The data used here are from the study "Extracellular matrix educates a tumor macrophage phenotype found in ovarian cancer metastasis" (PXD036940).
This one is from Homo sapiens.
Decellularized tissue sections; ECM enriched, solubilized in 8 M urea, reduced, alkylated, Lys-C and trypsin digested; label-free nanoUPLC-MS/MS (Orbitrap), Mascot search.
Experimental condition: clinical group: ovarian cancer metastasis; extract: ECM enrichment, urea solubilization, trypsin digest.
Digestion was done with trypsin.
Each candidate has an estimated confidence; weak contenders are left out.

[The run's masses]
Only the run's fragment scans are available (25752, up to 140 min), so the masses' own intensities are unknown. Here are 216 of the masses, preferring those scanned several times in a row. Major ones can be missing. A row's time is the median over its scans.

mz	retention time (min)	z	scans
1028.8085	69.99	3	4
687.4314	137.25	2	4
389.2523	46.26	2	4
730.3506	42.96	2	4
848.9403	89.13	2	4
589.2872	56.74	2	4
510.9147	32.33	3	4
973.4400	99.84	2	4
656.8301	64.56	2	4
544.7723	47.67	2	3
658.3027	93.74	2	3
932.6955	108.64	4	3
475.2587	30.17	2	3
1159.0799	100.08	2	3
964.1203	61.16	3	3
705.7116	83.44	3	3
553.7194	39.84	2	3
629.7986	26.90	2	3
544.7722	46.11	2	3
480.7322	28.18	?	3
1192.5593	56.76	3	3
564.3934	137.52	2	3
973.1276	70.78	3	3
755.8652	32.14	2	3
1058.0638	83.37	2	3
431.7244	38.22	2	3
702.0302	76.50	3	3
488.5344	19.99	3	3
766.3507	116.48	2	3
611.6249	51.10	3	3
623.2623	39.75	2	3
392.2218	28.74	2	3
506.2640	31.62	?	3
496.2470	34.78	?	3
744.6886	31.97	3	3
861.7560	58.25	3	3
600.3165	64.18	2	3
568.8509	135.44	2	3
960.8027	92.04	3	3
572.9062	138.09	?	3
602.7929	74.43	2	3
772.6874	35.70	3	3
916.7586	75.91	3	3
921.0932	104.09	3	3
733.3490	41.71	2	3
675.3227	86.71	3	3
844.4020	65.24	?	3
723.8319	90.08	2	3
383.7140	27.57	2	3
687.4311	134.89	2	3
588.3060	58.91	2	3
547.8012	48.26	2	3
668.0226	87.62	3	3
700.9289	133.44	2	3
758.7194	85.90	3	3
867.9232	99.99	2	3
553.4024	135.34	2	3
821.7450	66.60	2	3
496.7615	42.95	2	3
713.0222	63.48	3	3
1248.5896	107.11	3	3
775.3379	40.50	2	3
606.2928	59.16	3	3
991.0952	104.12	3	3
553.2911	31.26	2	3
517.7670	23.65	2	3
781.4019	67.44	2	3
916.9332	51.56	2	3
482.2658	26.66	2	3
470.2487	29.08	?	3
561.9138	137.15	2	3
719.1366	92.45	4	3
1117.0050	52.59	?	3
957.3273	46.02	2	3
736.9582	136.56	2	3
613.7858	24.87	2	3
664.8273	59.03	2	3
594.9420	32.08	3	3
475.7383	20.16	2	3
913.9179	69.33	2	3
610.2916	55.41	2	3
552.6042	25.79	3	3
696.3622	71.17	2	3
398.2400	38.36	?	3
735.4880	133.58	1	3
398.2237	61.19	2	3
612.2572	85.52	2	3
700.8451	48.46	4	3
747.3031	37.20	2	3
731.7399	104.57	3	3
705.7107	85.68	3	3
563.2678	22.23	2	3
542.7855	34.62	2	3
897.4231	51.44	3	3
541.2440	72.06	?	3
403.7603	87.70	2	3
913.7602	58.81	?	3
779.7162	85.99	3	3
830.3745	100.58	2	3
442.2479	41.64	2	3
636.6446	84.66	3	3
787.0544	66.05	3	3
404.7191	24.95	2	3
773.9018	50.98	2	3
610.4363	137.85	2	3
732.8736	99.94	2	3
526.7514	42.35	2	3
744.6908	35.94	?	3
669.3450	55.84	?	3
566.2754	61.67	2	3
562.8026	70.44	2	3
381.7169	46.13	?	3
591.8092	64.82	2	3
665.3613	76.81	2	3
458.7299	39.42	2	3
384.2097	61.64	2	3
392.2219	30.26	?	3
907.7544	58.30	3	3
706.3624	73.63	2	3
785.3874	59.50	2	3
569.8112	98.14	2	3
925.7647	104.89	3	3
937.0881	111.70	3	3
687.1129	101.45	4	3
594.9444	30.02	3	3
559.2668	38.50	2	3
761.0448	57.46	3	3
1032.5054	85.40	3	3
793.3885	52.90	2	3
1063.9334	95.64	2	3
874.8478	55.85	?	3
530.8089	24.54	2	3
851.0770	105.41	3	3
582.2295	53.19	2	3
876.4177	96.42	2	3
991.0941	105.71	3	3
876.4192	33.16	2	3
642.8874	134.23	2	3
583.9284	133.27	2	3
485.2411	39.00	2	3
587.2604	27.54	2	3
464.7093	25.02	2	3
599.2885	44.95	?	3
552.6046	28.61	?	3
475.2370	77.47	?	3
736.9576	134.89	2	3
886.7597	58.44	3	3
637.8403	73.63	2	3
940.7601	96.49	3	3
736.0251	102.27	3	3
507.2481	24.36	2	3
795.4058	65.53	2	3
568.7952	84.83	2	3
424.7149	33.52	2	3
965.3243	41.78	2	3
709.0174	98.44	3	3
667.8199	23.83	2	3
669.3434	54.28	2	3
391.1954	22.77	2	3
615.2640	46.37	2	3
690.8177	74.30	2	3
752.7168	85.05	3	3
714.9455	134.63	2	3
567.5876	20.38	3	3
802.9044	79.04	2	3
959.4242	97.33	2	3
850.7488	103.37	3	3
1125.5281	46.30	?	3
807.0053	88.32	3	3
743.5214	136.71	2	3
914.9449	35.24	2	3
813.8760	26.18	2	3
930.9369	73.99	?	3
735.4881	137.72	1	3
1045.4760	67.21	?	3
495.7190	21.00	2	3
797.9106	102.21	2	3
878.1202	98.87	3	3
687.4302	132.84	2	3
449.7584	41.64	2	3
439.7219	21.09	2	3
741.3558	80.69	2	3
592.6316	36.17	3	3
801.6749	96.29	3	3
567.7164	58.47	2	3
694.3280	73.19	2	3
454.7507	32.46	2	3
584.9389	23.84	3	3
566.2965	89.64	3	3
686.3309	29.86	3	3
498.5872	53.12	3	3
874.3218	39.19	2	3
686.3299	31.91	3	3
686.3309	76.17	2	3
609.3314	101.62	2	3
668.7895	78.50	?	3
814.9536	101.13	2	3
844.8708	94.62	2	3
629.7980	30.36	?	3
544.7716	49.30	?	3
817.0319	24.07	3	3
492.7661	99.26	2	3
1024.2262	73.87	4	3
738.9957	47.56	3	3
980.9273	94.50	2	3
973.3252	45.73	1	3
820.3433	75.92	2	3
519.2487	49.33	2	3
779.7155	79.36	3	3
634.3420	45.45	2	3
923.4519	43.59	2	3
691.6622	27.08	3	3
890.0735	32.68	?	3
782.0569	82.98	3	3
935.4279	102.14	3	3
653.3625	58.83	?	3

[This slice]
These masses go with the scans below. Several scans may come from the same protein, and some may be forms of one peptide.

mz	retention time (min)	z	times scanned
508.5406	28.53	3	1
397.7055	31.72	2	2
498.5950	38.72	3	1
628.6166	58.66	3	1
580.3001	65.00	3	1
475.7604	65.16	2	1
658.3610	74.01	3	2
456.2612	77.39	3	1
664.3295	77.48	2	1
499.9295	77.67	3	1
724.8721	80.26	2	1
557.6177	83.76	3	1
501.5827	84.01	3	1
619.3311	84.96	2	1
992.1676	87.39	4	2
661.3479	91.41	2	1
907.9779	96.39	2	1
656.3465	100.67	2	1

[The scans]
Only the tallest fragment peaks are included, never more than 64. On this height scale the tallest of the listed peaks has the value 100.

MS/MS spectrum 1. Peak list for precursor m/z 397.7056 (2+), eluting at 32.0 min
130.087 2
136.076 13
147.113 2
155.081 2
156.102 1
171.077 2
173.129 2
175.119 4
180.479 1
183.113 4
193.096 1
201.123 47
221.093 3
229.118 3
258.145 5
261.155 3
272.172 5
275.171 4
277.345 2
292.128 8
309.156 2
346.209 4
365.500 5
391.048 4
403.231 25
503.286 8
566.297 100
Peak assignments: 130.087: y1-NH3, 136.076: Y immonium, 147.113: y1, 193.096: internal YG-CO, 201.123: a2, 221.093: internal YG, 229.118: b2, 258.145: y2-NH3, 275.171: y2, 292.128: internal YGA, 346.209: y3, 403.231: y4, 566.297: y5
Rank 1: DLYGAQK
ID confidence: 0.99
Protein: Trifunctional enzyme subunit alpha, mitochondrial (HADHA, P40939)

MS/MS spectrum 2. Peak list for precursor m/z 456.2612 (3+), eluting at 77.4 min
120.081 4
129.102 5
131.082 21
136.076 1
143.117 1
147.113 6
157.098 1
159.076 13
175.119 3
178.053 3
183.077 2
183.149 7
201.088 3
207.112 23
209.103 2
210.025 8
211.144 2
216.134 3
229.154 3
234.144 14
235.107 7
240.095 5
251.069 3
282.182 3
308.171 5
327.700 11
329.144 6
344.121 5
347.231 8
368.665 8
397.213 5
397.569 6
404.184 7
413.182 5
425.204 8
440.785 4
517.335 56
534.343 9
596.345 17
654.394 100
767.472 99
Peak assignments: 129.102: y1-H2O, 131.082: a2, 147.113: y1, 159.076: b2, 183.077: internal EA-H2O, 201.088: internal EA, 216.134: y2-H2O, 234.144: y2, 308.171: internal LHG, 327.700: y6^2+, 329.144: internal AQE, 347.231: y3, 440.785: y8^2+, 517.335: y5, 596.345: y11-NH3^2+, 654.394: y6, 767.472: y7
Rank 1: SAQEALLHGLLSK
ID confidence: 0.99
Protein: Enoyl-CoA hydratase domain-containing protein 3, mitochondrial (ECHDC3, Q96DC8)

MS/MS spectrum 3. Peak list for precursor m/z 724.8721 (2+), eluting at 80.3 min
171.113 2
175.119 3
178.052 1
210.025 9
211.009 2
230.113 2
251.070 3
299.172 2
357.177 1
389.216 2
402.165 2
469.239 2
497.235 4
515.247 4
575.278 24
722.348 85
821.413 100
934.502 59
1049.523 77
Peak assignments: 171.113: b2, 175.119: y1, 230.113: internal TQ, 357.177: internal QDI, 389.216: y3, 402.165: internal GTQD, 497.235: b5-H2O, 515.247: b5, 575.278: y5, 722.348: y6, 821.413: y7, 934.502: y8, 1049.523: y9
Rank 1: IGTQDIVFGEVDR
ID confidence: 0.99
Protein: NADH dehydrogenase [ubiquinone] iron-sulfur protein 2, mitochondrial (NDUFS2, O75306)

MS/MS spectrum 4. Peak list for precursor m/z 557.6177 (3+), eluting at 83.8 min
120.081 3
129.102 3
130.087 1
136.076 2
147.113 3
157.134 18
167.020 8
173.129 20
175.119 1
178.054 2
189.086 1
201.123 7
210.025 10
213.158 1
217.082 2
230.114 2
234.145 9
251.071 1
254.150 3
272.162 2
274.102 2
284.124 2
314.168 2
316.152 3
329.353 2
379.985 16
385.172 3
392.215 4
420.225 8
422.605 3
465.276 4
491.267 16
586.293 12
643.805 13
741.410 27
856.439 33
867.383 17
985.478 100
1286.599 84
Peak assignments: 129.102: y1-H2O, 130.087: y1-NH3, 147.113: y1, 157.134: a2, 173.129: internal LS-CO, 201.123: internal LS, 234.145: y2, 254.150: b3-H2O, 272.162: b3, 316.152: internal SID, 420.225: y3, 491.267: y4, 586.293: y10^2+, 643.805: y11^2+, 741.410: y6, 856.439: y7, 985.478: y8, 1286.599: y11
Rank 1: ALSIDSVEDHLAWSK
ID confidence: 0.99
Protein: Peroxiredoxin-6 (PRDX6, P30041)

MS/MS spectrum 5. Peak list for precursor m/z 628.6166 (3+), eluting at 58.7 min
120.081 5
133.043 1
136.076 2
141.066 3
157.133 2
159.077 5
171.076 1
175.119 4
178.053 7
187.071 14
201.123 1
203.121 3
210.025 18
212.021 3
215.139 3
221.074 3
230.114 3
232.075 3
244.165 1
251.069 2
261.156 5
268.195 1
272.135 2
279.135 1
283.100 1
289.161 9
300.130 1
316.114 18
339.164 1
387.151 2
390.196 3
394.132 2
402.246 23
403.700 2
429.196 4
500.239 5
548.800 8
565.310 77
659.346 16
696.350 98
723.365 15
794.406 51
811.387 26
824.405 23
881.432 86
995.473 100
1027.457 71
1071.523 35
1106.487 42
Peak assignments: 133.043: C(cam) immonium, 136.076: Y immonium, 159.077: a2, 175.119: y1, 187.071: b2, 230.114: internal TQ, 232.075: internal AC(cam), 272.135: y2-NH3, 289.161: y2, 300.130: internal QNG, 316.114: b3, 402.246: y3, 429.196: b4, 500.239: b5, 565.310: y4, 696.350: y5, 824.405: y6, 881.432: y7, 995.473: y8
Rank 1: GEEIAC(cam)TQNGQMYLNR
ID confidence: 0.99
Protein: Collagen alpha-2(V) chain (COL5A2, P05997)

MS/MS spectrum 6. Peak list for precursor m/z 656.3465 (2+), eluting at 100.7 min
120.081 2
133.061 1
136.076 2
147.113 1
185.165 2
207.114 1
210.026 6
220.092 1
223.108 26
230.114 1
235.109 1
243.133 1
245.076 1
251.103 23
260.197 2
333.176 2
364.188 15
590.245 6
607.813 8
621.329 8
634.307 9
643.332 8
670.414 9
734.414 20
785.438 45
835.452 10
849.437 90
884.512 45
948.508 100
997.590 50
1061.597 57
Peak assignments: 136.076: Y immonium, 147.113: y1, 223.108: a2, 251.103: b2, 260.197: y2, 364.188: b3, 621.329: y5, 670.414: y6-CH4SO, 734.414: y6, 785.438: y7-CH4SO, 849.437: y7, 884.512: y8-CH4SO, 948.508: y8, 997.590: y9-CH4SO, 1061.597: y9
Rank 1: SYLVDLDM(ox)VLK
ID confidence: 0.99
Protein: Aldehyde dehydrogenase, mitochondrial (ALDH2, P05091)

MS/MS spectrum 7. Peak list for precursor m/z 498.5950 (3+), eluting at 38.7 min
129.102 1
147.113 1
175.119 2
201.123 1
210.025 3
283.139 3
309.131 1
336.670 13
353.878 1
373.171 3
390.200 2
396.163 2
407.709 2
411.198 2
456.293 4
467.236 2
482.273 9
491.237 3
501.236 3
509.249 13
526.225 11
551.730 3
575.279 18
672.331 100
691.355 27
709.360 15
Peak assignments: 129.102: y1-H2O, 147.113: y1, 201.123: b2, 283.139: internal PGQ, 309.131: internal NGH, 336.670: y6^2+, 373.171: y3-NH3, 390.200: y3, 396.163: internal SNGH, 411.198: internal PGQQ, 491.237: b5-H2O, 501.236: y4-NH3, 509.249: b5, 526.225: internal PGQQD, 575.279: y5, 672.331: y6, 691.355: b7-H2O, 709.360: b7
Rank 1: LSNGHVTIPGQQDK
ID confidence: 0.99
Protein: Myosin-9 (MYH9, P35579)

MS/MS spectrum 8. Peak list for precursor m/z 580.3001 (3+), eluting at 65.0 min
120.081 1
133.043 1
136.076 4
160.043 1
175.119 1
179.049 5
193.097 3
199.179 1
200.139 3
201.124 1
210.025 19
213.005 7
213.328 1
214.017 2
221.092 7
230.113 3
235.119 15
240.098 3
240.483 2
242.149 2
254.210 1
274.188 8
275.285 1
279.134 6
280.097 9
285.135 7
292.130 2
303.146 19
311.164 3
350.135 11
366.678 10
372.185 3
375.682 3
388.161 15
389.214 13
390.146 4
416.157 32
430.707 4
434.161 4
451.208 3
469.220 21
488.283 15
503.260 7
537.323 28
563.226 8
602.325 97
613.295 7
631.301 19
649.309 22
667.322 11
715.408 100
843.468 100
Peak assignments: 120.081: F immonium, 230.113: internal TQ, 235.119: b2, 242.149: internal QL, 274.188: y2, 372.185: y3-NH3, 375.682: b7-H2O^2+, 389.214: y3, 451.208: b4-H2O, 469.220: b4, 488.283: y4, 602.325: y5, 649.309: b6-H2O, 667.322: b6, 715.408: y6, 843.468: y7
Rank 1: HPSFPTTQQLNVDRV
ID confidence: 0.99
Protein: Nidogen-2 (NID2, Q14112)

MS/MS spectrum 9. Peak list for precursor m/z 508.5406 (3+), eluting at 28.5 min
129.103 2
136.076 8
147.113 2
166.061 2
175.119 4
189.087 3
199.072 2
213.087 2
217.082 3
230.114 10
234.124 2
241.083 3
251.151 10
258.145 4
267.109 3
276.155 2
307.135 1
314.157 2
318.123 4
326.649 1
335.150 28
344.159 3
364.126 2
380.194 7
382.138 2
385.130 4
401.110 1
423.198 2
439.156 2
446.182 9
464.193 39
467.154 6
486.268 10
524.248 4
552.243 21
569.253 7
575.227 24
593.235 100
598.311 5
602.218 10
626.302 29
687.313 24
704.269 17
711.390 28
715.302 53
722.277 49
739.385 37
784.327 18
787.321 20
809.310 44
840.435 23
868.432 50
Peak assignments: 136.076: Y immonium, 175.119: y1, 189.087: internal SE-CO, 199.072: internal SE-H2O, 217.082: internal SE, 251.151: b2, 267.109: internal HE, 318.123: y2-NH3, 335.150: y2, 364.126: internal HED-H2O, 380.194: b3, 382.138: internal HED, 439.156: internal HEDG, 446.182: y3-H2O, 464.193: y3, 524.248: a5, 552.243: b5, 575.227: y4-H2O, 593.235: y4, 687.313: a6, 704.269: y5-H2O, 715.302: b6, 722.277: y5, 784.327: b7-H2O, 809.310: y6
Rank 1: IHEDGYSEEEC(cam)R
ID confidence: 0.99
Protein: Guanine nucleotide-binding protein G(i) subunit alpha-2 (GNAI2, P04899)

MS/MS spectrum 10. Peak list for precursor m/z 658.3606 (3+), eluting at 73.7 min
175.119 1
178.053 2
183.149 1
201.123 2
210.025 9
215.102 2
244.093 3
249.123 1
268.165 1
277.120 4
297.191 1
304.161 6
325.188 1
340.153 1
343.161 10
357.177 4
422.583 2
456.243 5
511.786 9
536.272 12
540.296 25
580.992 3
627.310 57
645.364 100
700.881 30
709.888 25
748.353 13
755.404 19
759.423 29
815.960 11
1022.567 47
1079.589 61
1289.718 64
Peak assignments: 175.119: y1, 215.102: b2, 244.093: internal DQ, 268.165: internal PLG, 304.161: y2, 325.188: internal LGPG, 343.161: b3, 357.177: internal DQL, 456.243: b4, 511.786: y9^2+, 540.296: y10^2+, 627.310: y5, 645.364: y12^2+, 700.881: y13-H2O^2+, 709.888: y13^2+, 755.404: y6, 759.423: y14^2+, 815.960: y15^2+, 1022.567: y9, 1079.589: y10, 1289.718: y12
Rank 1: VDQLVEPLGPGLKPPEER
ID confidence: 0.99
Protein: Trifunctional enzyme subunit alpha, mitochondrial (HADHA, P40939)

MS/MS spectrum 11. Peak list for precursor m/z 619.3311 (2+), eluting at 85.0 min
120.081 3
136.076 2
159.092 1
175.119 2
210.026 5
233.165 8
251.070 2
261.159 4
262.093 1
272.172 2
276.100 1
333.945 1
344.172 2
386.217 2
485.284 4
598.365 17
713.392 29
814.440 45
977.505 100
Peak assignments: 120.081: F immonium, 136.076: Y immonium, 175.119: y1, 233.165: a2, 261.159: b2, 272.172: y2, 386.217: y3, 485.284: y4, 598.365: y5, 713.392: y6, 814.440: y7, 977.505: y8
Rank 1: LFYTDLVNPR
ID confidence: 0.99
Protein: Nidogen-2 (NID2, Q14112)

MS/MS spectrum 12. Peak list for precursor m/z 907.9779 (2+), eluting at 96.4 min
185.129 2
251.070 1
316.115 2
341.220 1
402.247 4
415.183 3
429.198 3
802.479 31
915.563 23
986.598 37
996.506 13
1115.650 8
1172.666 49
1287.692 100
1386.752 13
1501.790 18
Peak assignments: 185.129: b2, 316.115: internal AED, 402.247: y3, 415.183: internal AEDV, 429.198: b4, 802.479: y7, 915.563: y8, 986.598: y9, 1115.650: y10, 1172.666: y11, 1287.692: y12, 1386.752: y13, 1501.790: y14
Rank 1: IAEDVDGEALSTLVLNR
ID confidence: 0.99
Protein: 60 kDa heat shock protein, mitochondrial (HSPD1, P10809)

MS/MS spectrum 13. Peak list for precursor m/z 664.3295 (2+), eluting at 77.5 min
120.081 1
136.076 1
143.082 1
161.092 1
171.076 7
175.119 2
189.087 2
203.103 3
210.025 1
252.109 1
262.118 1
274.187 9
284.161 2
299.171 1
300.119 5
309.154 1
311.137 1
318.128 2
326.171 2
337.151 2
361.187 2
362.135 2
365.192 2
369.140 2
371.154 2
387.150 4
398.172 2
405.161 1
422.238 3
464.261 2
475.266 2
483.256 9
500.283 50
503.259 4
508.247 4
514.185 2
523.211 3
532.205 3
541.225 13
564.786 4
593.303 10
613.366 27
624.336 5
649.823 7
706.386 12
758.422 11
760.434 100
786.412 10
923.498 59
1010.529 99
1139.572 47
Peak assignments: 120.081: F immonium, 136.076: Y immonium, 161.092: a2, 171.076: b2-H2O, 175.119: y1, 189.087: b2, 274.187: y2, 300.119: b3-H2O, 311.137: internal YF, 318.128: b3, 326.171: internal PEV, 387.150: b4-H2O, 398.172: internal SYF, 405.161: b4, 483.256: y4-NH3, 500.283: y4, 613.366: y5, 760.434: y6, 923.498: y7, 1010.529: y8, 1139.572: y9
Rank 1: STESYFIPEVR
ID confidence: 0.99
Protein: Platelet endothelial cell adhesion molecule (PECAM1, P16284)

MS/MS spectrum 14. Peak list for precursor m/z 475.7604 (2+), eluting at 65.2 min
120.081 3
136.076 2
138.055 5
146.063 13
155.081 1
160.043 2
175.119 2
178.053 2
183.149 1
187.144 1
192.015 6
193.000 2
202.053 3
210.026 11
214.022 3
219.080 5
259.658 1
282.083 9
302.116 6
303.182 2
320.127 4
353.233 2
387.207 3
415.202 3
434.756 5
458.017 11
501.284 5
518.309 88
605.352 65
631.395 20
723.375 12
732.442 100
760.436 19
Peak assignments: 120.081: F immonium, 155.081: b2-CH4SO, 175.119: y1, 219.080: b2, 259.658: y4^2+, 302.116: b3-H2O, 320.127: b3, 415.202: b4-H2O, 501.284: y4-NH3, 518.309: y4, 631.395: y5, 732.442: y6
Rank 1: AM(ox)TIPFVR
ID confidence: 0.99
Protein: Trifunctional enzyme subunit alpha, mitochondrial (HADHA, P40939)

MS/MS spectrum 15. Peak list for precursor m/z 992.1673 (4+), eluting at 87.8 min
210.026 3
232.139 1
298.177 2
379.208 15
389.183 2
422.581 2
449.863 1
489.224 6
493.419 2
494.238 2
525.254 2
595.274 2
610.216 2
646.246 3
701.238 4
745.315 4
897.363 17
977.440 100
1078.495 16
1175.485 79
Peak assignments: 232.139: y2, 298.177: internal PVT, 379.208: y3, 489.224: y10^2+, 494.238: y4, 595.274: y5, 646.246: b5, 701.238: internal PPGEC(cam)C(cam), 745.315: b6, 977.440: y10, 1078.495: y11, 1175.485: y22^2+
Rank 1: IEC(cam)QDVLDC(cam)ADPVTPPGEC(cam)C(cam)PVC(cam)SQTPGGGNTN(deam)FGR
ID confidence: 0.85
Protein: Collagen alpha-2(V) chain (COL5A2, P05997)

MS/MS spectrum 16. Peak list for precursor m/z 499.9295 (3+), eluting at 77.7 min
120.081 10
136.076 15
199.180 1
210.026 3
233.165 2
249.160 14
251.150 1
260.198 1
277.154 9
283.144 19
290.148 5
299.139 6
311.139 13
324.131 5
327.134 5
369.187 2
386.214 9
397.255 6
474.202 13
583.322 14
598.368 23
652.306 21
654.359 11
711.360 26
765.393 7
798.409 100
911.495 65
Peak assignments: 120.081: F immonium, 136.076: Y immonium, 249.160: internal YL-CO, 251.150: internal HL, 260.198: y2, 277.154: internal YL, 283.144: a2, 299.139: internal YY-CO, 311.139: b2, 324.131: internal GEH, 327.134: internal YY, 397.255: y3, 474.202: b3, 583.322: y5, 654.359: y6, 798.409: y8, 911.495: y9
Rank 1: FYYLLSGAGEHLK
ID confidence: 0.99
Protein: Myosin-9 (MYH9, P35579)

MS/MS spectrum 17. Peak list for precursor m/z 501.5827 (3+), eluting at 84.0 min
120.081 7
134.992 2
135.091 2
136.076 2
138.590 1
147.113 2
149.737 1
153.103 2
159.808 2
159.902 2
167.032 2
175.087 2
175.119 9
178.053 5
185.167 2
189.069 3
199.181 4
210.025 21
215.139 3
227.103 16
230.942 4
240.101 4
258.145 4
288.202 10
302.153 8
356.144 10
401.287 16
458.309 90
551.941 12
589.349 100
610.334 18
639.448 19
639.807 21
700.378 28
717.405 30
Peak assignments: 175.119: y1, 189.069: b2, 227.103: internal PE, 288.202: y2, 302.153: b3, 356.144: internal PEE, 401.287: y3, 458.309: y4, 589.349: y5, 700.378: y6-NH3, 717.405: y6
Rank 1: MGIPEEEQMGLLR
ID confidence: 0.99
Protein: Myosin-9 (MYH9, P35579)

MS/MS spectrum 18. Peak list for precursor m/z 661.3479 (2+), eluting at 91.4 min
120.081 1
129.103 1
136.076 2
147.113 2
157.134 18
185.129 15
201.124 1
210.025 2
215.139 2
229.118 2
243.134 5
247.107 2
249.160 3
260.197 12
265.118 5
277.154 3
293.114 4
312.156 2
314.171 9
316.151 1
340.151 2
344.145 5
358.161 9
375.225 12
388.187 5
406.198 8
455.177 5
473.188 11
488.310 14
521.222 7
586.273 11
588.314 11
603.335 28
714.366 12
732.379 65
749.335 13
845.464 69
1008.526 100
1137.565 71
Peak assignments: 129.103: y1-H2O, 136.076: Y immonium, 147.113: y1, 157.134: a2, 185.129: b2, 201.124: internal DI-CO, 215.139: internal LE-CO, 229.118: internal DI, 243.134: internal LE, 249.160: internal YL-CO, 260.197: y2, 265.118: internal EY-CO, 277.154: internal YL, 293.114: internal EY, 314.171: b3, 340.151: internal LED-H2O, 344.145: internal DID, 358.161: internal LED, 375.225: y3, 388.187: internal LEY-H2O, 406.198: internal LEY, 473.188: internal EDID, 488.310: y4, 521.222: internal YLED, 603.335: y5, 714.366: y6-H2O, 732.379: y6, 845.464: y7, 1008.526: y8, 1137.565: y9
Rank 1: ALEYLEDIDLK
ID confidence: 0.99
Protein: Peroxiredoxin-like 2A (PRXL2A, Q9BRX8)

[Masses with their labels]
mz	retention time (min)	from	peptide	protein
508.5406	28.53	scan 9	IHEDGYSEEEC(cam)R	GNAI2
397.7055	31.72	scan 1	DLYGAQK	HADHA
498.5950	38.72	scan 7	LSNGHVTIPGQQDK	MYH9
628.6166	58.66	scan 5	GEEIAC(cam)TQNGQMYLNR	COL5A2
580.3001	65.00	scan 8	HPSFPTTQQLNVDRV	NID2
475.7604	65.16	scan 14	AM(ox)TIPFVR	HADHA
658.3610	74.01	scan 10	VDQLVEPLGPGLKPPEER	HADHA
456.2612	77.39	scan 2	SAQEALLHGLLSK	ECHDC3
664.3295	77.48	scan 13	STESYFIPEVR	PECAM1
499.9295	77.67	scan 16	FYYLLSGAGEHLK	MYH9
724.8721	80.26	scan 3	IGTQDIVFGEVDR	NDUFS2
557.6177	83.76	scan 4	ALSIDSVEDHLAWSK	PRDX6
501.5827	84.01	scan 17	MGIPEEEQMGLLR	MYH9
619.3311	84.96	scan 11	LFYTDLVNPR	NID2
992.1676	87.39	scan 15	IEC(cam)QDVLDC(cam)ADPVTPPGEC(cam)C(cam)PVC(cam)SQTPGGGNTN(deam)FGR	COL5A2
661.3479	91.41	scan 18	ALEYLEDIDLK	PRXL2A
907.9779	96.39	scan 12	IAEDVDGEALSTLVLNR	HSPD1
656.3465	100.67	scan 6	SYLVDLDM(ox)VLK	ALDH2

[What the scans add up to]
- Scans 1, 10 and 14: 3 peptides of Trifunctional enzyme subunit alpha, mitochondrial (HADHA, P40939). These scans cover residues 218-235, 272-279 and 722-728 of its 763 residues.
- Scans 5 and 15: 2 peptides of Collagen alpha-2(V) chain (COL5A2, P05997). These scans cover residues 36-51 and 74-109 of its 1499 residues.
- Scans 7, 16 and 17: 3 peptides of Myosin-9 (MYH9, P35579). These scans cover residues 277-289, 303-316 and 329-341 of its 1960 residues.
- Scans 8 and 11: 2 peptides of Nidogen-2 (NID2, Q14112). These scans cover residues 715-729 and 1223-1232 of its 1375 residues.